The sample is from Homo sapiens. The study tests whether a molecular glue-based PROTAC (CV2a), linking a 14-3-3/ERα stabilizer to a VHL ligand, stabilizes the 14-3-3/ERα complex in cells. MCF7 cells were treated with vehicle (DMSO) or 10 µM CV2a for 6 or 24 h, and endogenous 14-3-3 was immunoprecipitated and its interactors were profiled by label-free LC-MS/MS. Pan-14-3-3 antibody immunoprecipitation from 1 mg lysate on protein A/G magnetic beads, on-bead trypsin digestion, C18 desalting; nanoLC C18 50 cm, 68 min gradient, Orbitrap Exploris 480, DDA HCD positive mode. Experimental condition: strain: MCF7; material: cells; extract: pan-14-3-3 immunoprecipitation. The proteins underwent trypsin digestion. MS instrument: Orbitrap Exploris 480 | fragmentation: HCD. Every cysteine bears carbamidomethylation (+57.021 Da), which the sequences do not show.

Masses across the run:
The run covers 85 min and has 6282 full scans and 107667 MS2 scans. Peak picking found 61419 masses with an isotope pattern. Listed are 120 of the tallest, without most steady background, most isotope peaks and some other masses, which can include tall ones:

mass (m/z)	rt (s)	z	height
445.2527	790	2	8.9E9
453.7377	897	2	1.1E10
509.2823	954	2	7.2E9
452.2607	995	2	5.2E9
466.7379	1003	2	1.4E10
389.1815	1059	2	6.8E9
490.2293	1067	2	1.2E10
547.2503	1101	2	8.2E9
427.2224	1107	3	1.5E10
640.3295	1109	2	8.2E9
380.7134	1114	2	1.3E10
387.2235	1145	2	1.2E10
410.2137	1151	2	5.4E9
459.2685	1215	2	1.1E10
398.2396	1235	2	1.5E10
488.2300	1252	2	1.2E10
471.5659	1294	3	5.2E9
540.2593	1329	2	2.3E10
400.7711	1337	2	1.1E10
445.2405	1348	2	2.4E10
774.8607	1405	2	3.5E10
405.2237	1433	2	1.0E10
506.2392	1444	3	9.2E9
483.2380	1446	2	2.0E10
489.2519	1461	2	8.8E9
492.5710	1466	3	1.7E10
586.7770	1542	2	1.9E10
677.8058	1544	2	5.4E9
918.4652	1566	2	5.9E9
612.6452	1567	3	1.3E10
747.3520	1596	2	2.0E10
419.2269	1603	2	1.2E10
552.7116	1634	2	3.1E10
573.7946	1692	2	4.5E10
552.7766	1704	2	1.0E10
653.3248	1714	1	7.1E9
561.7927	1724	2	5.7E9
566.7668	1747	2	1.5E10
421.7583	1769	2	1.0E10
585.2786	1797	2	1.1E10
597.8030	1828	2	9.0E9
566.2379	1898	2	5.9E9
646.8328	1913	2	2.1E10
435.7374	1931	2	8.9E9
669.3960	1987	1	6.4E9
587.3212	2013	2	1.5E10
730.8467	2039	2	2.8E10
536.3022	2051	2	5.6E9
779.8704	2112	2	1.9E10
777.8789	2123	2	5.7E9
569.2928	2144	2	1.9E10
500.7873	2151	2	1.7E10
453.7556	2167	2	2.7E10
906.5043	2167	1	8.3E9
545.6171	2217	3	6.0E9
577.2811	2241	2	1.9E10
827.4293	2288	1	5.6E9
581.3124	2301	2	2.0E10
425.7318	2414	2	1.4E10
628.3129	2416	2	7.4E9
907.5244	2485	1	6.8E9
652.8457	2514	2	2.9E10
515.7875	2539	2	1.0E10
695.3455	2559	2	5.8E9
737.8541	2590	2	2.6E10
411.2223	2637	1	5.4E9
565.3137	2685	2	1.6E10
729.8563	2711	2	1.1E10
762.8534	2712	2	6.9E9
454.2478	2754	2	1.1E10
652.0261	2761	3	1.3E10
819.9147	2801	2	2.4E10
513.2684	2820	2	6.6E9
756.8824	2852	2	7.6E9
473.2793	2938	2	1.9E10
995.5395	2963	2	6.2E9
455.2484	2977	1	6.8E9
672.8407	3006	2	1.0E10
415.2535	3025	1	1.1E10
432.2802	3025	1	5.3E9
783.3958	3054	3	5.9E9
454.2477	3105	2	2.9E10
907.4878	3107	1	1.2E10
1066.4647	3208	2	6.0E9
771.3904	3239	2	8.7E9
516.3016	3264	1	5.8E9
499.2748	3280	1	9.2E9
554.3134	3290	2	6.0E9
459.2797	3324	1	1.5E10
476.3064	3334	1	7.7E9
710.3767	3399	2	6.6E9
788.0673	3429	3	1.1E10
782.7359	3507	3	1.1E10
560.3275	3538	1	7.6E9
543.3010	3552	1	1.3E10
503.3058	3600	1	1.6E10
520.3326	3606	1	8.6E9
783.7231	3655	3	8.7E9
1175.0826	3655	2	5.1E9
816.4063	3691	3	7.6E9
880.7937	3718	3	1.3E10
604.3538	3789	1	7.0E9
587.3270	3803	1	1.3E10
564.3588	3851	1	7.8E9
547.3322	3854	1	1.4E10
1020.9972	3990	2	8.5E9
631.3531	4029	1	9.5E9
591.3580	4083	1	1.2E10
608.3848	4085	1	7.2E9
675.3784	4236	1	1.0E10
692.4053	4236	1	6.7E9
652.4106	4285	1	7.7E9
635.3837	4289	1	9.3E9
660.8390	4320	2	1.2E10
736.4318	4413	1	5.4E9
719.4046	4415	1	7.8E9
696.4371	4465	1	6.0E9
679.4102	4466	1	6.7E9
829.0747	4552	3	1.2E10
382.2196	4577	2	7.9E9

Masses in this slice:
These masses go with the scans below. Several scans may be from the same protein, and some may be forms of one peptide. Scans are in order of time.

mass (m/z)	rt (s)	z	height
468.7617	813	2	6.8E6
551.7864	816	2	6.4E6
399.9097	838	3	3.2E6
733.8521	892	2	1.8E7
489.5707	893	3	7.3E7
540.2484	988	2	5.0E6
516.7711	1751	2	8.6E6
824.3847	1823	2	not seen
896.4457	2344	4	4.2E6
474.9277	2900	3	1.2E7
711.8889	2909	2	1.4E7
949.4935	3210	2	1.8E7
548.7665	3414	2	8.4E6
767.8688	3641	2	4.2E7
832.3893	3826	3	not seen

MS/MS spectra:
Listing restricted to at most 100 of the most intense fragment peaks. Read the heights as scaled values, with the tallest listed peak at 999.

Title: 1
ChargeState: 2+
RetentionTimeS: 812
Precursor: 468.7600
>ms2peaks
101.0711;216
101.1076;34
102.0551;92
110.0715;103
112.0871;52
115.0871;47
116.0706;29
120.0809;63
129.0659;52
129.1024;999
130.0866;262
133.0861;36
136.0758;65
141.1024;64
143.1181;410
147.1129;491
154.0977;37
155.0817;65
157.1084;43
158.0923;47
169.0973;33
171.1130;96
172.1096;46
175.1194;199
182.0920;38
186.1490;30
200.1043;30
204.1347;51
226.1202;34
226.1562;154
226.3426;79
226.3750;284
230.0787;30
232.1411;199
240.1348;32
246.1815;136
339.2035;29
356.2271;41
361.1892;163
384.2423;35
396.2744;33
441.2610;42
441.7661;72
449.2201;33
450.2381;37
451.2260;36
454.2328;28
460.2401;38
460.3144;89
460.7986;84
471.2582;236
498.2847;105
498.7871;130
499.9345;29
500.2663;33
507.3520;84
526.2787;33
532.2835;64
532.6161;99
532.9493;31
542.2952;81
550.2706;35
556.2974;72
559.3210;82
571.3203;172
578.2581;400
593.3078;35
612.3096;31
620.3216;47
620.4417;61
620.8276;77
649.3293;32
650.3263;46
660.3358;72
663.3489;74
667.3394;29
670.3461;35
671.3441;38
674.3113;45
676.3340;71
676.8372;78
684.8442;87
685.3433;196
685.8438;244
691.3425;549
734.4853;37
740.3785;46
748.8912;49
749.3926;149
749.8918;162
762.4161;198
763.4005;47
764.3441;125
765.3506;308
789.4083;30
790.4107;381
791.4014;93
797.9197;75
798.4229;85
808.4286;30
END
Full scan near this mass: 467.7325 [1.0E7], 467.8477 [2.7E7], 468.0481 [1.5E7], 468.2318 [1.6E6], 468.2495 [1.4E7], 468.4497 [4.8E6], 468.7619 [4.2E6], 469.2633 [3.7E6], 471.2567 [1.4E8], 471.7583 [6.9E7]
Interpreted peaks: [(147.1129, "y1 +K"), (246.1815, "y2 +V"), (449.2201, "b3 +RYE"), (578.2581, "b4 +E"), (691.3425, "b5 +I"), (790.4107, "b6 +V"), (129.1024, "y1-H2O"), (130.0866, "y1-NH3"), (674.3113, "b5-NH3"), (663.3489, "a5"), (762.4161, "a6"), (101.1076, "imm K"), (102.0551, "imm E"), (112.0871, "imm R-NH3"), (136.0758, "imm Y")]
Sequence: RYEEIVK
Confidence: tentative, 55%
Alternative assignments: nothing close
From: Elongation factor 1-alpha 1 (EEF1A1, P68104) (or a close relative), if the peptide is right

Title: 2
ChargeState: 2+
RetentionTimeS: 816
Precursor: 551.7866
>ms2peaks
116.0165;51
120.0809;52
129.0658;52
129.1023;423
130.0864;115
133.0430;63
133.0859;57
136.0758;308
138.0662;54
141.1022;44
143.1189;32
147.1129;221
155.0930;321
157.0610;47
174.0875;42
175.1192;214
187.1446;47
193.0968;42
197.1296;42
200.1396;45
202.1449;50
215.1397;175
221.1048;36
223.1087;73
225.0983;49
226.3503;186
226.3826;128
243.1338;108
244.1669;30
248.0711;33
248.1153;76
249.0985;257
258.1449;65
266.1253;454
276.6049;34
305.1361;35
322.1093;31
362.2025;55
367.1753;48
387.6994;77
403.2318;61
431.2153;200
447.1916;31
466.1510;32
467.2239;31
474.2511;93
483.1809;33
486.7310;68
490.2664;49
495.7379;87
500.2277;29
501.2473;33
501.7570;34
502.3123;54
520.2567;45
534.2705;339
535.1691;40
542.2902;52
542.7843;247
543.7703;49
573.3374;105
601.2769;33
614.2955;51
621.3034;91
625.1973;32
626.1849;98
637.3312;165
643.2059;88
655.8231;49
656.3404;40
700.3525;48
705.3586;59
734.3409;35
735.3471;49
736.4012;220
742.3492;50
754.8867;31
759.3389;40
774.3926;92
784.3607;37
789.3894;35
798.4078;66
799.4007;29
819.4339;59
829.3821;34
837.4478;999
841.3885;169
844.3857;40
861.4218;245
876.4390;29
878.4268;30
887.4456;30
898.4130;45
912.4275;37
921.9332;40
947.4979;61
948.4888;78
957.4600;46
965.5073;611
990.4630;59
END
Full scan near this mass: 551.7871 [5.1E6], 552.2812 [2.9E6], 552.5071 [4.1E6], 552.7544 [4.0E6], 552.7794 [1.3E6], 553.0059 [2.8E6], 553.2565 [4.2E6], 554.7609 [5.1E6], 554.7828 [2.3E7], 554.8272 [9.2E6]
Interpreted peaks: [(175.1192, "y1 +R"), (403.2318, "y3 +VE"), (573.3374, "y5 +AV"), (736.4012, "y6 +Y"), (837.4478, "y7 +T"), (965.5073, "y8 +Q"), (266.1253, "b2 +HQ"), (367.1753, "b3 +T"), (601.2769, "b5 +YA"), (819.4339, "y7-H2O"), (947.4979, "y8-H2O"), (948.4888, "y8-NH3"), (474.2511, "y8-H2O++"), (248.1153, "b2-H2O"), (249.0985, "b2-NH3"), (542.7843, "precursor-H2O++"), (136.0758, "imm Y")]
Sequence: HQTYAVVER
Confidence: firm, 99%
Alternative assignments: nothing close
From: Ras-related protein Rab-25 (RAB25, P57735)

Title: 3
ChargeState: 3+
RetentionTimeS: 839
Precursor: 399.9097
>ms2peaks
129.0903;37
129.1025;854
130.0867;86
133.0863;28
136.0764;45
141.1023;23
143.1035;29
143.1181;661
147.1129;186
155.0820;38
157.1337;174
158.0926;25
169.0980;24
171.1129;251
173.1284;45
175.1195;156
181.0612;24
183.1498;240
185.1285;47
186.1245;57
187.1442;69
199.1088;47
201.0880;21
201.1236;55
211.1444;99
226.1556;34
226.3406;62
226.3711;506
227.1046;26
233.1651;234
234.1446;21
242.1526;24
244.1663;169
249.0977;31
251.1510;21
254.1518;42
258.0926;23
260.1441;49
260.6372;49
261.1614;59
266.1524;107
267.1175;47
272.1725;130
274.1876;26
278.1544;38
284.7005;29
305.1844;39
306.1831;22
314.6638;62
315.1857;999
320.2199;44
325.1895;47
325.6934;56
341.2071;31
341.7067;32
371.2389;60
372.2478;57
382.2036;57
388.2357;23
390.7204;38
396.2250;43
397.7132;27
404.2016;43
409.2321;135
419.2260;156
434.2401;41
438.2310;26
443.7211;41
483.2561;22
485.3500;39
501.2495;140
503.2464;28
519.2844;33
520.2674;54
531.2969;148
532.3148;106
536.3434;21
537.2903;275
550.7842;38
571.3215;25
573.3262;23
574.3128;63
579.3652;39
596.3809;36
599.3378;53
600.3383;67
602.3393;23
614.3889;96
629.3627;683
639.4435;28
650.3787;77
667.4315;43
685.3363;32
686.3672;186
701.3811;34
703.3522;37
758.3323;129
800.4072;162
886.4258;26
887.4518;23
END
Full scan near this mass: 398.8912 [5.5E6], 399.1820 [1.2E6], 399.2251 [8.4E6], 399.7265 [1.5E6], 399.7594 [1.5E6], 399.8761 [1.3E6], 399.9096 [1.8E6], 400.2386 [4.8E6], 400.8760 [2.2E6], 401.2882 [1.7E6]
Interpreted peaks: [(147.1129, "y1 +K"), (278.1544, "y2 +M"), (434.2401, "y4 +GV"), (531.2969, "y5 +P"), (266.1524, "y5++"), (602.3393, "y6 +A"), (143.1035, "b2++ +KR"), (242.1526, "b4++ +PT"), (596.3809, "b5 +L"), (667.4315, "b6 +A"), (129.1025, "y1-H2O"), (130.0867, "y1-NH3"), (260.1441, "y2-H2O"), (579.3652, "b5-NH3")]
Sequence: KRPTLAPGVMK
Confidence: good, 90%
Alternative assignments: nothing close
From: Brefeldin A-inhibited guanine nucleotide-exchange protein 3 (ARFGEF3, Q5TH69)

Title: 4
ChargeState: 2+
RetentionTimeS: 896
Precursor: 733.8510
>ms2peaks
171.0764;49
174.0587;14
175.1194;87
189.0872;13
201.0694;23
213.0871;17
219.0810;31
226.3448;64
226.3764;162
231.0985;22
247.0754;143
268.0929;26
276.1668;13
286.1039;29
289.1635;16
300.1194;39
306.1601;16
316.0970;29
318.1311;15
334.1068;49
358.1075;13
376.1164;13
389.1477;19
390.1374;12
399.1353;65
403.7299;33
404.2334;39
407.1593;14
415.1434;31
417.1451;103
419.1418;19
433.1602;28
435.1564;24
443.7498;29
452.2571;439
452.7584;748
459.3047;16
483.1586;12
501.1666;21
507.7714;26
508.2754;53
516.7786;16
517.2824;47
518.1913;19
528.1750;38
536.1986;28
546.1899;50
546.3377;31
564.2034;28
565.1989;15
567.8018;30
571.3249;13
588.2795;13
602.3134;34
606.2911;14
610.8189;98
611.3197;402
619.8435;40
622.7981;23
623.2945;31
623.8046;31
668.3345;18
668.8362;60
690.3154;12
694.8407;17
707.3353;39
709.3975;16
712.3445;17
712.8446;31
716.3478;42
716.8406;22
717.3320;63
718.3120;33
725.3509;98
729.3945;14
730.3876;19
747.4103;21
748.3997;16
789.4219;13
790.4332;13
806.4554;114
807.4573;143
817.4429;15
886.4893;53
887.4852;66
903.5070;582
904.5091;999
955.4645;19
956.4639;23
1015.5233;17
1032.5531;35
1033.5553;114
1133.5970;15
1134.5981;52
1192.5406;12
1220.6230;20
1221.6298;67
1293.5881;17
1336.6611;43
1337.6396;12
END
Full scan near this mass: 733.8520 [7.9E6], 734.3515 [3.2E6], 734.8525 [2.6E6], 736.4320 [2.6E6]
Interpreted peaks: [(175.1194, "y1 +R"), (459.3047, "y3 +QK(+28.03)"), (546.3377, "y4 +S"), (709.3975, "y5 +Y"), (806.4554, "y6 +P"), (403.7299, "y6++"), (903.5070, "y7 +P"), (452.2571, "y7++"), (1032.5531, "y8 +E"), (516.7786, "y8++"), (1133.5970, "y9 +T"), (1220.6230, "y10 +S"), (610.8189, "y10++"), (668.3345, "y11++ +D"), (247.0754, "b2 +MD"), (334.1068, "b3 +S"), (435.1564, "b4 +T"), (564.2034, "b5 +E"), (789.4219, "y6-NH3"), (1015.5233, "y8-NH3"), (507.7714, "y8-H2O++"), (316.0970, "b3-H2O"), (417.1451, "b4-H2O"), (546.1899, "b5-H2O"), (219.0810, "a2"), (407.1593, "a4"), (300.1194, "STE-H2O internal"), (318.1311, "STE internal"), (433.1602, "DSTE internal"), (729.3945, "PPYSQK(+28.03) internal")]
Sequence: MDSTEPPYSQK(+28.03)R
Confidence: good, 85%
Alternative assignments: nothing close
From: Elongation factor 1-alpha 1 (EEF1A1, P68104) (or a close relative)

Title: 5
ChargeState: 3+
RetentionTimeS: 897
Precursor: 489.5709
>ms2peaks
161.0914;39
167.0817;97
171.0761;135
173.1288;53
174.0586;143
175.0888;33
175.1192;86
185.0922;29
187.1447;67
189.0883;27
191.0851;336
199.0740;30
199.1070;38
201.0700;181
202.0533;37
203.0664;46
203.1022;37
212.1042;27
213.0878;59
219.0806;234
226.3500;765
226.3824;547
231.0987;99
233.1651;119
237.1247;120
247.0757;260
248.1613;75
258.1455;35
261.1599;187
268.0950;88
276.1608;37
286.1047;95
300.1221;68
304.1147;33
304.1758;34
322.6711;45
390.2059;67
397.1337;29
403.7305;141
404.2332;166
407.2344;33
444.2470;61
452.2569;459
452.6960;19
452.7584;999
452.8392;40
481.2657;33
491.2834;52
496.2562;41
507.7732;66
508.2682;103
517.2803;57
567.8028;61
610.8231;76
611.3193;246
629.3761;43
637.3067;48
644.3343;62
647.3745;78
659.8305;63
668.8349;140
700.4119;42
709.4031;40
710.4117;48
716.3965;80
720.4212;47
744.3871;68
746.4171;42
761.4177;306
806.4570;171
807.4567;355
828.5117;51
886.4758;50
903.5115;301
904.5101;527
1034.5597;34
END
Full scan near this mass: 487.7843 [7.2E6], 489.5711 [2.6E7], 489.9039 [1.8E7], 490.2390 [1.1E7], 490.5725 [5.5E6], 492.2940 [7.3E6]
Interpreted peaks: [(175.1192, "y1 +R"), (709.4031, "y5"), (806.4570, "y6 +P"), (403.7305, "y6++"), (903.5115, "y7 +P"), (452.2569, "y7++"), (610.8231, "y10++ +STE"), (247.0757, "b2 +MD"), (886.4758, "y7-NH3"), (507.7732, "y8-H2O++"), (508.2682, "y8-NH3++"), (659.8305, "y11-NH3++"), (219.0806, "a2"), (286.1047, "DST-H2O internal"), (304.1147, "DST internal")]
Sequence: MDSTEPPYSQK(+28.03)R
Confidence: speculative, 35%
Alternative assignments: nothing close
From: Elongation factor 1-alpha 1 (EEF1A1, P68104) (or a close relative), if the peptide is right

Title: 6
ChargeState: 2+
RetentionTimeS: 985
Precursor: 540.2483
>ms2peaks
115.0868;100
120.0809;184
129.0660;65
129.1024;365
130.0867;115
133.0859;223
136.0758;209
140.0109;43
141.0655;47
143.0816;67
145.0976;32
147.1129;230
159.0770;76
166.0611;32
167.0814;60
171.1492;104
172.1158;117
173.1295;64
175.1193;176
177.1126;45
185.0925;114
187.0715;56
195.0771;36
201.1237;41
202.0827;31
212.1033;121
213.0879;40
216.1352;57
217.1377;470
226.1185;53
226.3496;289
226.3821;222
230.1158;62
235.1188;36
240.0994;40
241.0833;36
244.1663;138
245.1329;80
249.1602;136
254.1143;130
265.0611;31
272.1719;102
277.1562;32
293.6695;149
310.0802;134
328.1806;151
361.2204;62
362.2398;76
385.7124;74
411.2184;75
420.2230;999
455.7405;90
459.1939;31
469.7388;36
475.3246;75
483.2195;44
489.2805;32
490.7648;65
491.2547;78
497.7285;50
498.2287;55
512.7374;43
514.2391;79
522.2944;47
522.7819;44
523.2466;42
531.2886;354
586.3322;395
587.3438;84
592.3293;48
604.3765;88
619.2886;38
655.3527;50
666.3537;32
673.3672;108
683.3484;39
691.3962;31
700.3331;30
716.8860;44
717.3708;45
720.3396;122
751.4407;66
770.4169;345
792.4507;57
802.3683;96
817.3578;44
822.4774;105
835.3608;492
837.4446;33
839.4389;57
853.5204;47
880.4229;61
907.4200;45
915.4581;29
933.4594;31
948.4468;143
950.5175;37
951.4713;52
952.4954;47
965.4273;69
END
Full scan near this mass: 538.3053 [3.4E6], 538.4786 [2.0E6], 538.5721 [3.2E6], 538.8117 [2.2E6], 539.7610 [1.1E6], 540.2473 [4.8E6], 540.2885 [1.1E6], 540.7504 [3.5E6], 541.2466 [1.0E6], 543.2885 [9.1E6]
Interpreted peaks: [(147.1129, "y1 +K"), (244.1663, "y2 +P"), (619.2886, "y5 +QCS"), (720.3396, "y6 +T"), (835.3608, "y7 +D"), (948.4468, "y8 +L"), (245.1329, "b2 +ML"), (129.1024, "y1-H2O"), (130.0867, "y1-NH3"), (817.3578, "y7-H2O"), (217.1377, "a2")]
Sequence: MLDTQCSPK
Confidence: firm, 99%
Alternative assignments: nothing close
From: Brefeldin A-inhibited guanine nucleotide-exchange protein 3 (ARFGEF3, Q5TH69)

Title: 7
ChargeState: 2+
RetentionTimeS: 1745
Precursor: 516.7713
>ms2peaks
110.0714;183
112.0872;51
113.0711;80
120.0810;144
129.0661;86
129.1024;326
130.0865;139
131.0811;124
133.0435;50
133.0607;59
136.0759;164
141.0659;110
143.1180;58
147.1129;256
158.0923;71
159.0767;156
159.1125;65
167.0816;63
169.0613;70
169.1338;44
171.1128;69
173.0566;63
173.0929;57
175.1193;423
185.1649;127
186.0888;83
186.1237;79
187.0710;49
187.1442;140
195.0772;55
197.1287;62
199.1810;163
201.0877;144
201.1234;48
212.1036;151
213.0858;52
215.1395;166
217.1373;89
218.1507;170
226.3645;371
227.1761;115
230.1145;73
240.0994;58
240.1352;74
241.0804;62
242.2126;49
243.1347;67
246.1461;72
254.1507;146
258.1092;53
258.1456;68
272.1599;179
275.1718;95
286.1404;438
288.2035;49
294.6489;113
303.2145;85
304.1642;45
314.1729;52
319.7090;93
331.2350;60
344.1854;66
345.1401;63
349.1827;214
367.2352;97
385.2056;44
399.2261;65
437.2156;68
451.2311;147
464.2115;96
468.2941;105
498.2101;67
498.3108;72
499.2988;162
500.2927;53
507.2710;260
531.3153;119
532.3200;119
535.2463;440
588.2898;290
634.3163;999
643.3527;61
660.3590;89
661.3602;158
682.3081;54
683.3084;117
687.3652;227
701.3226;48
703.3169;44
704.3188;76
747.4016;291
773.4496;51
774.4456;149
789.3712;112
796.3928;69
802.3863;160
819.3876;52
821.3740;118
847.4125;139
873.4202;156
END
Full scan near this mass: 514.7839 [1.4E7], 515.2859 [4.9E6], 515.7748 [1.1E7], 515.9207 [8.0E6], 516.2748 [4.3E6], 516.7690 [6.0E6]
Interpreted peaks: [(175.1193, "y1 +R"), (349.1827, "y3 +SS"), (464.2115, "y4 +D"), (535.2463, "y5 +A"), (634.3163, "y6 +V"), (747.4016, "y7 +I"), (173.0566, "b2 +GD"), (286.1404, "b3 +L"), (399.2261, "b4 +I"), (158.0923, "y1-NH3"), (258.1456, "a3"), (112.0872, "imm R-NH3")]
Sequence: GDLIVADSSR
Confidence: firm, 99%
Alternative assignments: nothing close
From: E3 ubiquitin-protein ligase TRIM32 (TRIM32, Q13049)

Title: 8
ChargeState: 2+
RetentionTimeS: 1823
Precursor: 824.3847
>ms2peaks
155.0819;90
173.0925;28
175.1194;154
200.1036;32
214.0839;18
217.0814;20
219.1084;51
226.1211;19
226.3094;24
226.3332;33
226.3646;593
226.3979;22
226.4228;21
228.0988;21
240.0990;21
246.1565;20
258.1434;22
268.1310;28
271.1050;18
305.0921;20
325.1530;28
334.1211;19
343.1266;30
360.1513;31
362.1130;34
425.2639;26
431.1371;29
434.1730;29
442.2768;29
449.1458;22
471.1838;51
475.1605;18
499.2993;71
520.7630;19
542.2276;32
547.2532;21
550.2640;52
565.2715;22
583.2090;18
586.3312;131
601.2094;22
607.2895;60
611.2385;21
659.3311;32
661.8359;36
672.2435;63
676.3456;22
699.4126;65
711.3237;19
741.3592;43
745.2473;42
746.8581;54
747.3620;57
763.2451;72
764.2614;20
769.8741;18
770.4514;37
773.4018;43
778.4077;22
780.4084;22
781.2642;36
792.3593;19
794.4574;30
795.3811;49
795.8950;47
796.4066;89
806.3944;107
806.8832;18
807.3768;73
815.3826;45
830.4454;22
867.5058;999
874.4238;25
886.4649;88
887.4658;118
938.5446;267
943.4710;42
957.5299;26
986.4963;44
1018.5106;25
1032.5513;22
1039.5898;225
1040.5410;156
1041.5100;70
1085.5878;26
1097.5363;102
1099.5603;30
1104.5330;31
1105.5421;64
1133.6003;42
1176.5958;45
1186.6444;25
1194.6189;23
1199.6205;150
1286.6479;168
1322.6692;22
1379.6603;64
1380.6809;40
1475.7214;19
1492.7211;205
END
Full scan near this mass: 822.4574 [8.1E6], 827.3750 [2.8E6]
Interpreted peaks: [(175.1194, "y1 +R"), (246.1565, "y2 +A"), (442.2768, "y4 +PV"), (499.2993, "y5 +G"), (586.3312, "y6 +S"), (699.4126, "y7 +L"), (770.4514, "y8 +A"), (867.5058, "y9 +P"), (938.5446, "y10 +A"), (1039.5898, "y11 +T"), (1199.6205, "y12 +C"), (1286.6479, "y13 +S"), (362.1130, "b4"), (449.1458, "b5 +S"), (781.2642, "b8 +CTA"), (431.1371, "b5-H2O"), (763.2451, "b8-H2O"), (334.1211, "a4"), (815.3826, "precursor-H2O++"), (258.1434, "LSG internal"), (305.0921, "SGC internal")]
Sequence: GSGCSCTAPALSGPVAR
Confidence: firm, 99%
Alternative assignments: nothing close
From: Brefeldin A-inhibited guanine nucleotide-exchange protein 3 (ARFGEF3, Q5TH69)

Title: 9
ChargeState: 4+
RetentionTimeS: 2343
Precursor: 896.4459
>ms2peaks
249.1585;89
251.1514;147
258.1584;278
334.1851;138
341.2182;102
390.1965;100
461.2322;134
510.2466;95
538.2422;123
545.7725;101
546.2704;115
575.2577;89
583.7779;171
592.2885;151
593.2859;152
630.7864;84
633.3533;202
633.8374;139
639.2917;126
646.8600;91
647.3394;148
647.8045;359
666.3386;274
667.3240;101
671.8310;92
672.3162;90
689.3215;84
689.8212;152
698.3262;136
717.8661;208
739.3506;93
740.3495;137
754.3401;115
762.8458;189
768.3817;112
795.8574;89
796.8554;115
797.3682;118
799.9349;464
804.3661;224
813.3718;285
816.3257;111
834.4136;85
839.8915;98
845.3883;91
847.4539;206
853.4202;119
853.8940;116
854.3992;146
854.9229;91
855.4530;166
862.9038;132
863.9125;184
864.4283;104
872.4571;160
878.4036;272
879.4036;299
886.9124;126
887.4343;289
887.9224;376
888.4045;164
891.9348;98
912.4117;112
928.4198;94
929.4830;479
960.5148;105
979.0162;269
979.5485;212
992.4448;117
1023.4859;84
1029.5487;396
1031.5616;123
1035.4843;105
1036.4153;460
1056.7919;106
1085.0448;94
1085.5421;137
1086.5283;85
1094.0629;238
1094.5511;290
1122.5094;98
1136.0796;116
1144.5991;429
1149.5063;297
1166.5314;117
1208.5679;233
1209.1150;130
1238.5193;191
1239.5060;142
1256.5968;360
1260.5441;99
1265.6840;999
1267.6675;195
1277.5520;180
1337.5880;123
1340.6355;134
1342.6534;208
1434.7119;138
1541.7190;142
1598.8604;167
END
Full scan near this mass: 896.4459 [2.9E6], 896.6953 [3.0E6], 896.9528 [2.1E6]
Interpreted peaks: [(390.1965, "y3 +NEK"), (461.2322, "y4 +A"), (647.3394, "y6 +SV"), (847.4539, "y8 +TV"), (1031.5616, "y10 +AI"), (1265.6840, "y12 +PH"), (633.3533, "y12++"), (1598.8604, "y15 +PHV"), (799.9349, "y15++"), (929.4830, "y17++ +MQ"), (979.0162, "y18++ +V"), (1029.5487, "y19++ +T"), (1094.0629, "y20++ +E"), (1144.5991, "y21++ +T"), (538.2422, "b4"), (666.3386, "b5 +K"), (834.4136, "b7 +PA"), (1035.4843, "b9 +SN"), (1166.5314, "b10 +M"), (583.7779, "b10++"), (647.8045, "b11++ +Q"), (698.3262, "b12++ +T"), (762.8458, "b13++ +E"), (813.3718, "b14++ +T"), (862.9038, "b15++ +V"), (928.4198, "b16++ +M"), (992.4448, "b17++ +Q"), (855.4530, "y16-NH3++"), (1085.0448, "y20-H2O++"), (1085.5421, "y20-NH3++"), (1136.0796, "y21-NH3++"), (1149.5063, "b10-NH3"), (575.2577, "b10-NH3++"), (1277.5520, "b11-NH3"), (639.2917, "b11-NH3++"), (689.3215, "b12-H2O++"), (689.8212, "b12-NH3++"), (754.3401, "b13-NH3++"), (804.3661, "b14-H2O++"), (853.8940, "b15-H2O++"), (854.3992, "b15-NH3++"), (258.1584, "a2"), (510.2466, "a4"), (891.9348, "precursor-NH3++++"), (334.1851, "PHV internal")]
Sequence: WVDHKPASNMQTETVMQPHVPHAITVSVANEK selected as M+1
Confidence: firm, 99%
Alternative assignments: nothing close
From: Kinesin-like protein KIF23 (KIF23, Q02241)

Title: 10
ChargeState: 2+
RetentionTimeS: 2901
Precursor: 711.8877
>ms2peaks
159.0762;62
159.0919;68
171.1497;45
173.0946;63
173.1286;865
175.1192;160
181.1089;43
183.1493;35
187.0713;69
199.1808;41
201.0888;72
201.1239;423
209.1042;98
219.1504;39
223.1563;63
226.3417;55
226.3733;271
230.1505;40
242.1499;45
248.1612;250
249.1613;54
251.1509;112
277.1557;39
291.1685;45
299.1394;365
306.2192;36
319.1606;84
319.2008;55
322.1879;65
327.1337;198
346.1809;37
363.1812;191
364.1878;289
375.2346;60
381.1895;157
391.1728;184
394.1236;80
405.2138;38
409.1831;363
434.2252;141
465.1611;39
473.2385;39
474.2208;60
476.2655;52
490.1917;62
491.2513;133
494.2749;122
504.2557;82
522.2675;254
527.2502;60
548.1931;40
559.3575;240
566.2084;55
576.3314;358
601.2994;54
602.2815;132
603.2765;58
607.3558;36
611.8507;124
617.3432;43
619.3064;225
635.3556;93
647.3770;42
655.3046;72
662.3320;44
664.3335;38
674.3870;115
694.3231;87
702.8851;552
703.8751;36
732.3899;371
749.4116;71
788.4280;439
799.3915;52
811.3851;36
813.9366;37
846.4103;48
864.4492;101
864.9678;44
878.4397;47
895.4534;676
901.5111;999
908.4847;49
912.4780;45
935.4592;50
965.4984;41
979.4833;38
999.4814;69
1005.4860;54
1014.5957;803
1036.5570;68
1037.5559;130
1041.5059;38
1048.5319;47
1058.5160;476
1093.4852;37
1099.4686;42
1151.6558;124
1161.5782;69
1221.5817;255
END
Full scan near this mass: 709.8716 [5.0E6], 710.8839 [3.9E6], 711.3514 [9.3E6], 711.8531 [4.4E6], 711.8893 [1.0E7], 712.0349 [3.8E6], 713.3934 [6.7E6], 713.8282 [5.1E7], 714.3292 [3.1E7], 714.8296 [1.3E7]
Interpreted peaks: [(175.1192, "y1 +R"), (375.2346, "y3 +SI"), (559.3575, "y5 +AL"), (674.3870, "y6 +D"), (788.4280, "y7 +N"), (901.5111, "y8 +L"), (1014.5957, "y9 +L"), (1151.6558, "y10 +H"), (576.3314, "y10++"), (611.8507, "y11++ +A"), (201.0888, "b2 +EA"), (409.1831, "b4 +AH"), (522.2675, "b5 +L"), (635.3556, "b6 +L"), (935.4592, "b9 +NDA"), (391.1728, "b4-H2O"), (504.2557, "b5-H2O"), (617.3432, "b6-H2O"), (846.4103, "b8-H2O"), (173.0946, "a2"), (381.1895, "a4"), (494.2749, "a5"), (607.3558, "a6"), (702.8851, "precursor-H2O++"), (322.1879, "AHL internal")]
Sequence: EAAHLLNDALSIR
Confidence: firm, 99%
Alternative assignments: nothing close
From: Kinesin light chain 4 (KLC4, Q9NSK0)

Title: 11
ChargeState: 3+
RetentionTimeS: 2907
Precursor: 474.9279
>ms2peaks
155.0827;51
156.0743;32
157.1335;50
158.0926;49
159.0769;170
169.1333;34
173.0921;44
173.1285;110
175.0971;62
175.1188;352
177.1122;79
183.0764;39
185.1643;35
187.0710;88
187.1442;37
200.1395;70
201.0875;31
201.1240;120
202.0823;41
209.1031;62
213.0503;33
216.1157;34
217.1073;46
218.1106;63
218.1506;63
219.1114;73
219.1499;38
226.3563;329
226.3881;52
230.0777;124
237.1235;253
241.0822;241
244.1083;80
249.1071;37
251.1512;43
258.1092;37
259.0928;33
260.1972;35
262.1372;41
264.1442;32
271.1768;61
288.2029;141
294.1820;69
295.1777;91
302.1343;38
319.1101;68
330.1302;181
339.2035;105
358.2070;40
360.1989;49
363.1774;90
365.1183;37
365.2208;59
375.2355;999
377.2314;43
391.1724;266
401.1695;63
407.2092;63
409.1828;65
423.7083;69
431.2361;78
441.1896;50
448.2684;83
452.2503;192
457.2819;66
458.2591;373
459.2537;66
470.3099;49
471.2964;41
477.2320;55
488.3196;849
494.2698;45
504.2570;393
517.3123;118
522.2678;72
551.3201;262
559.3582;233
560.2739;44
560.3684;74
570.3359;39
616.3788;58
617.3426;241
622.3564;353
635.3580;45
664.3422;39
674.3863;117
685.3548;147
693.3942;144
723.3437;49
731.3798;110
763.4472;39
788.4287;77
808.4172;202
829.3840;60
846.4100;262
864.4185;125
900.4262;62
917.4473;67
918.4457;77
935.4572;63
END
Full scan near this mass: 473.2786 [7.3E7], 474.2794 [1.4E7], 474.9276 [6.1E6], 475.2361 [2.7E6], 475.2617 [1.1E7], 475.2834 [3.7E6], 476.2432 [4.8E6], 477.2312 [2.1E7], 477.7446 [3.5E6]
Same neutral mass as scan 10, at another charge and at about the same time. Shared peaks include scan 10's b5, b6, b9, y1, y3, y5, y6 and y7.
Interpreted peaks: [(175.1188, "y1 +R"), (288.2029, "y2 +I"), (375.2355, "y3 +S"), (488.3196, "y4 +L"), (559.3582, "y5 +A"), (674.3863, "y6 +D"), (788.4287, "y7 +N"), (201.0875, "b2 +EA"), (409.1828, "b4 +AH"), (522.2678, "b5 +L"), (635.3580, "b6 +L"), (864.4185, "b8 +ND"), (935.4572, "b9 +A"), (158.0926, "y1-NH3"), (271.1768, "y2-NH3"), (358.2070, "y3-NH3"), (470.3099, "y4-H2O"), (471.2964, "y4-NH3"), (183.0764, "b2-H2O"), (391.1724, "b4-H2O"), (504.2570, "b5-H2O"), (617.3426, "b6-H2O"), (731.3798, "b7-H2O"), (846.4100, "b8-H2O"), (423.7083, "b8-H2O++"), (917.4473, "b9-H2O"), (918.4457, "b9-NH3"), (173.0921, "a2"), (494.2698, "a5"), (159.0769, "DA-CO internal"), (173.1285, "LS-CO internal"), (187.0710, "DA internal"), (201.1240, "LS internal"), (202.0823, "ND-CO internal"), (209.1031, "AH internal"), (230.0777, "ND internal"), (251.1512, "HL internal")]
Sequence: EAAHLLNDALSIR
Confidence: firm, 99%
Alternative assignments: nothing close
From: Kinesin light chain 4 (KLC4, Q9NSK0)

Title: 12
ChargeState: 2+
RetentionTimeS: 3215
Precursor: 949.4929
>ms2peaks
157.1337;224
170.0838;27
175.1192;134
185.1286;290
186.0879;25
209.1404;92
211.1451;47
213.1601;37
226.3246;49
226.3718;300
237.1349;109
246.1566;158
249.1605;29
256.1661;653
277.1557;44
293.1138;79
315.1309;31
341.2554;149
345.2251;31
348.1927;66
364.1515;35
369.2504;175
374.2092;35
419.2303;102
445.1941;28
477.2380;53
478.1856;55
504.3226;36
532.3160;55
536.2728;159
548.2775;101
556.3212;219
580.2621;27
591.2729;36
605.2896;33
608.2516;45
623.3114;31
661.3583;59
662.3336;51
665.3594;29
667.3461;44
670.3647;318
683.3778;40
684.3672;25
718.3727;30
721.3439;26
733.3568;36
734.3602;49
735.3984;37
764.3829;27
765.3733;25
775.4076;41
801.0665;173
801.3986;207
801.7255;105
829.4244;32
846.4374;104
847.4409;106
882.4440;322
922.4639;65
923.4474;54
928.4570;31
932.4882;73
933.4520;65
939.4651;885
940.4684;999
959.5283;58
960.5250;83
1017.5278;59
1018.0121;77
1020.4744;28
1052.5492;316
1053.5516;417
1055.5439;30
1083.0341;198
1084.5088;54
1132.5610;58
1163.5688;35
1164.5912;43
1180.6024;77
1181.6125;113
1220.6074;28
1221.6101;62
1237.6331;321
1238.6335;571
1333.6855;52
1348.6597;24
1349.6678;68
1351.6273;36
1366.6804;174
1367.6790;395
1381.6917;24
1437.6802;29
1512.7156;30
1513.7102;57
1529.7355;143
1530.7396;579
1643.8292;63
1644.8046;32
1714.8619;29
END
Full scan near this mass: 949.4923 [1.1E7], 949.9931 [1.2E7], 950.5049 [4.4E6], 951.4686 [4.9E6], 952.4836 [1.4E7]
Interpreted peaks: [(175.1192, "y1 +R"), (246.1566, "y2 +A"), (345.2251, "y3 +V"), (556.3212, "y5 +PN"), (670.3647, "y6 +N"), (882.4440, "y8 +PD"), (939.4651, "y9 +G"), (1052.5492, "y10 +L"), (1180.6024, "y11 +Q"), (1237.6331, "y12 +G"), (1366.6804, "y13 +E"), (1529.7355, "y14 +Y"), (765.3733, "y14++"), (185.1286, "b2 +AL"), (256.1661, "b3 +A"), (369.2504, "b4 +I"), (532.3160, "b5 +Y"), (661.3583, "b6 +E"), (718.3727, "b7 +G"), (846.4374, "b8 +Q"), (959.5283, "b9 +L"), (1220.6074, "y12-NH3"), (1348.6597, "y13-H2O"), (1512.7156, "y14-NH3"), (157.1337, "a2"), (341.2554, "a4"), (504.3226, "a5"), (186.0879, "GQ internal"), (249.1605, "IY-CO internal"), (277.1557, "IY internal"), (293.1138, "YE internal"), (315.1309, "EGQ internal"), (348.1927, "AIY internal"), (477.2380, "AIYE internal"), (847.4409, "b8 13C"), (940.4684, "y9 13C"), (1053.5516, "y10 13C")]
Sequence: ALAIYEGQLGPDNPNVAR
Confidence: firm, 99%
Alternative assignments: nothing close
From: Kinesin light chain 4 (KLC4, Q9NSK0)

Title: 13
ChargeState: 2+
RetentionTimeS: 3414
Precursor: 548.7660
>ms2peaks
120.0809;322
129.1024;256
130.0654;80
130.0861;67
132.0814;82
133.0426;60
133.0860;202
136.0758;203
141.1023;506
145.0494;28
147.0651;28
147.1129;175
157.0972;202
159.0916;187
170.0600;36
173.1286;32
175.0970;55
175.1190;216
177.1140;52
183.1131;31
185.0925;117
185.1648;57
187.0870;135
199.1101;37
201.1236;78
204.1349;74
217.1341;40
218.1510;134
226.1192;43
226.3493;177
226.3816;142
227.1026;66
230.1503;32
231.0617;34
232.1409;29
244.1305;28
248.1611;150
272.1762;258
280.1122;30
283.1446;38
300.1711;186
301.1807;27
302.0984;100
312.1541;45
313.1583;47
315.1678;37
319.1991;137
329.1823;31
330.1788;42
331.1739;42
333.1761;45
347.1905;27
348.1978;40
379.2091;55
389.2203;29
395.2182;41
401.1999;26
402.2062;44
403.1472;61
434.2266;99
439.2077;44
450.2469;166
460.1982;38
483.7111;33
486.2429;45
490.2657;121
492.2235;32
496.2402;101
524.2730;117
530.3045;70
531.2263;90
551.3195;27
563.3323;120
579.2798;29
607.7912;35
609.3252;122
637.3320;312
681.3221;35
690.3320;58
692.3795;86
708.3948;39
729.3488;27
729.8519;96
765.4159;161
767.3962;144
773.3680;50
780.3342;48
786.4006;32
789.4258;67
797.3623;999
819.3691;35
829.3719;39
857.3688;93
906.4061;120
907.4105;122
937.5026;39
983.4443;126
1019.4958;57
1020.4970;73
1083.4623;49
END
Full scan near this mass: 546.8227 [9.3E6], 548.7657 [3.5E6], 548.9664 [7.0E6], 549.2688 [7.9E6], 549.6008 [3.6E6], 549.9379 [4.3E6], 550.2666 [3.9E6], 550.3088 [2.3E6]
Interpreted peaks: [(175.1190, "y1 +R"), (389.2203, "y3 +VD"), (490.2657, "y4 +T"), (637.3320, "y5 +F"), (797.3623, "y6 +C"), (983.4443, "y7 +W"), (492.2235, "y7++"), (300.1711, "b2 +LW"), (460.1982, "b3 +C"), (780.3342, "y6-NH3"), (483.7111, "y7-NH3++"), (272.1762, "a2"), (120.0809, "imm F"), (133.0426, "imm C(cam)"), (159.0916, "imm W")]
Sequence: LWCFTVDR
Confidence: firm, 99%
Alternative assignments: nothing close
From: E3 ubiquitin-protein ligase TRIM32 (TRIM32, Q13049)
Likely interfering peptide: DKPPLTDIGVLYEGK, charge 3, m/z 548.97; its peaks: y1 147.1129, y2 204.1349, b2 244.1305, y3 333.1761, y4 496.2402, b5 551.3195, y5 609.3252, y6 708.3948, y7 765.4159, b7 767.3962, b9 937.5026

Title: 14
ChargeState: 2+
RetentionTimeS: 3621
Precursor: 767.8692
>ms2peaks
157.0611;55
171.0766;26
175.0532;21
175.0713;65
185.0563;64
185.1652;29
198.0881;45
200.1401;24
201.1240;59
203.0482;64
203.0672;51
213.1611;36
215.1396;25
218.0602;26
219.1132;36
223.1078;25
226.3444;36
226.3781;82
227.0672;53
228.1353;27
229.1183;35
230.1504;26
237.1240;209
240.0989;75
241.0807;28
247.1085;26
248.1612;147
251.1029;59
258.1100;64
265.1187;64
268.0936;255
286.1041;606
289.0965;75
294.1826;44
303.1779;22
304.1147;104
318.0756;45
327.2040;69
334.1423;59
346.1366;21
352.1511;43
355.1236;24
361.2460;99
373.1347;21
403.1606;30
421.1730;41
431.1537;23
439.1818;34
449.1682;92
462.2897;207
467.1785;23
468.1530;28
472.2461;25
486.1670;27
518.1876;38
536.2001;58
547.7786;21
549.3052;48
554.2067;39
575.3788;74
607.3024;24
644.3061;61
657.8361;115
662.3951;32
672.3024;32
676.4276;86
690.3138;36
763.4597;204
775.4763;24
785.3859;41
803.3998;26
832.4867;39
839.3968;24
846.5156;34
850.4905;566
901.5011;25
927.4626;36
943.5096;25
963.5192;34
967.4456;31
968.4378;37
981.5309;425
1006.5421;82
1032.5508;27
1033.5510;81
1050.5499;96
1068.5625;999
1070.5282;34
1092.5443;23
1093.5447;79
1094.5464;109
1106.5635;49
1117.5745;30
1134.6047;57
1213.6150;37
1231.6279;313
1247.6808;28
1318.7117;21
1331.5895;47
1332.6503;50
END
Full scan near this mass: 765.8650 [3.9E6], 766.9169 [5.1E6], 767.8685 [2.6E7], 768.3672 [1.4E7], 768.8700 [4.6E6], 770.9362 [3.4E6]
Interpreted peaks: [(248.1612, "y2 +TK"), (361.2460, "y3 +L"), (462.2897, "y4 +T"), (575.3788, "y5 +L"), (676.4276, "y6 +T"), (763.4597, "y7 +S"), (850.4905, "y8 +S"), (981.5309, "y9 +M"), (1068.5625, "y10 +S"), (1231.6279, "y11 +Y"), (203.0672, "b2 +DS"), (304.1147, "b3 +T"), (467.1785, "b4 +Y"), (554.2067, "b5 +S"), (230.1504, "y2-H2O"), (832.4867, "y8-H2O"), (963.5192, "y9-H2O"), (1050.5499, "y10-H2O"), (1213.6150, "y11-H2O"), (657.8361, "y12-H2O++"), (185.0563, "b2-H2O"), (286.1041, "b3-H2O"), (449.1682, "b4-H2O"), (536.2001, "b5-H2O"), (175.0713, "a2"), (439.1818, "a4"), (215.1396, "TL internal"), (223.1078, "YS-CO internal"), (237.1240, "TY-CO internal"), (247.1085, "TY-H2O internal"), (251.1029, "YS internal"), (265.1187, "TY internal"), (334.1423, "STY-H2O internal"), (352.1511, "STY internal")]
Sequence: DSTYSMSSTLTLTK
Confidence: firm, 99%
Alternative assignments: nothing close

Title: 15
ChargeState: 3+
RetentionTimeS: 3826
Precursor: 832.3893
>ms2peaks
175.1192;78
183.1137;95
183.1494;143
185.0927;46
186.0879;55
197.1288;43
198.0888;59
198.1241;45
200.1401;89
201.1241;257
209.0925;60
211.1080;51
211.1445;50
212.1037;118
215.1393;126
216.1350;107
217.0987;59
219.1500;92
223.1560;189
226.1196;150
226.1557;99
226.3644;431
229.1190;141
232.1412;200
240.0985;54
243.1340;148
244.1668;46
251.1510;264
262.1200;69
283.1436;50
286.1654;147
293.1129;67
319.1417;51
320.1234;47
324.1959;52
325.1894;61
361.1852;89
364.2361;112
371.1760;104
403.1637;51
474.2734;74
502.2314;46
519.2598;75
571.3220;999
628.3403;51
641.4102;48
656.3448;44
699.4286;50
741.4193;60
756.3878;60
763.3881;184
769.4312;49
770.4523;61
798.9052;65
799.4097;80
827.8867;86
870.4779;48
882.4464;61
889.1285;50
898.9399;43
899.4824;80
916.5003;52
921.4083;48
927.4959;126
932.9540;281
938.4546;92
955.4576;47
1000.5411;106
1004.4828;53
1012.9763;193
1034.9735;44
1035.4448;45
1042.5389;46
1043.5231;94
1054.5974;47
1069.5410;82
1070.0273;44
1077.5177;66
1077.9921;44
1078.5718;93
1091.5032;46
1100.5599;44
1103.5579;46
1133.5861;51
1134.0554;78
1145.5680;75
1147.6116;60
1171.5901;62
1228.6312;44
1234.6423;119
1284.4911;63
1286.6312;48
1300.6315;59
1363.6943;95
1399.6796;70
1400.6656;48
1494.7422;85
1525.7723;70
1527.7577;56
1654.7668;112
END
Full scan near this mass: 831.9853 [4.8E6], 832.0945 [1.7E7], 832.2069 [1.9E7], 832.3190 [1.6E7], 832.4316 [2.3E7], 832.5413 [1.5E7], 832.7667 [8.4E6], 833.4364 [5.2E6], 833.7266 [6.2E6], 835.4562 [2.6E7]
Interpreted peaks: [(244.1668, "y2 +PK"), (641.4102, "y5 +QLR"), (770.4523, "y6 +E"), (899.4824, "y7 +E"), (1000.5411, "y8 +T"), (1147.6116, "y9 +F"), (1234.6423, "y10 +S"), (1363.6943, "y11 +E"), (1494.7422, "y12 +M"), (1654.7668, "y13 +C"), (827.8867, "y13++"), (932.9540, "y15++ +PI"), (1012.9763, "y16++ +C"), (229.1190, "b2 +EV"), (226.1557, "y2-H2O"), (211.1080, "b2-H2O"), (324.1959, "b3-H2O"), (201.1241, "a2")]
Sequence: EVLECPICMESFTEEQLRPK
Confidence: firm, 99%
Alternative assignments: nothing close
From: E3 ubiquitin-protein ligase TRIM32 (TRIM32, Q13049)

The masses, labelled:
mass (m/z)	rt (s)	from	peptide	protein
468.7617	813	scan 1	RYEEIVK (uncertain)	EEF1A1 (or a close relative), if the peptide is right
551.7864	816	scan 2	HQTYAVVER	RAB25
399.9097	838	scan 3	KRPTLAPGVMK	ARFGEF3
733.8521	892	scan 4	MDSTEPPYSQK(+28.03)R	EEF1A1 (or a close relative)
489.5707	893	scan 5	MDSTEPPYSQK(+28.03)R (only a guess)	EEF1A1 (or a close relative), if the peptide is right
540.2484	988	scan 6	MLDTQCSPK	ARFGEF3
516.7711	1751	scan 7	GDLIVADSSR	TRIM32
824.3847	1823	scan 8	GSGCSCTAPALSGPVAR	ARFGEF3
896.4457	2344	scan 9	WVDHKPASNMQTETVMQPHVPHAITVSVANEK selected as M+1	KIF23
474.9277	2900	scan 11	EAAHLLNDALSIR	KLC4
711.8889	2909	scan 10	EAAHLLNDALSIR	KLC4
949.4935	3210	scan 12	ALAIYEGQLGPDNPNVAR	KLC4
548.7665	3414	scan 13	LWCFTVDR	TRIM32
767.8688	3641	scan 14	DSTYSMSSTLTLTK	-
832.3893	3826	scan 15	EVLECPICMESFTEEQLRPK	TRIM32

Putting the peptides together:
- Scans 3, 6 and 8: 3 peptides of Brefeldin A-inhibited guanine nucleotide-exchange protein 3 (ARFGEF3, Q5TH69). These scans cover residues 304-320, 756-766 and 1670-1678 of its 2177 residues.
- Scans 7, 13 and 15: 3 peptides of E3 ubiquitin-protein ligase TRIM32 (TRIM32, Q13049). These scans cover residues 16-35, 493-500 and 587-596 of its 653 residues.
- Scans 10, 11 and 12: 2 peptides of Kinesin light chain 4 (KLC4, Q9NSK0). These scans cover residues 271-283 and 363-380 of its 619 residues.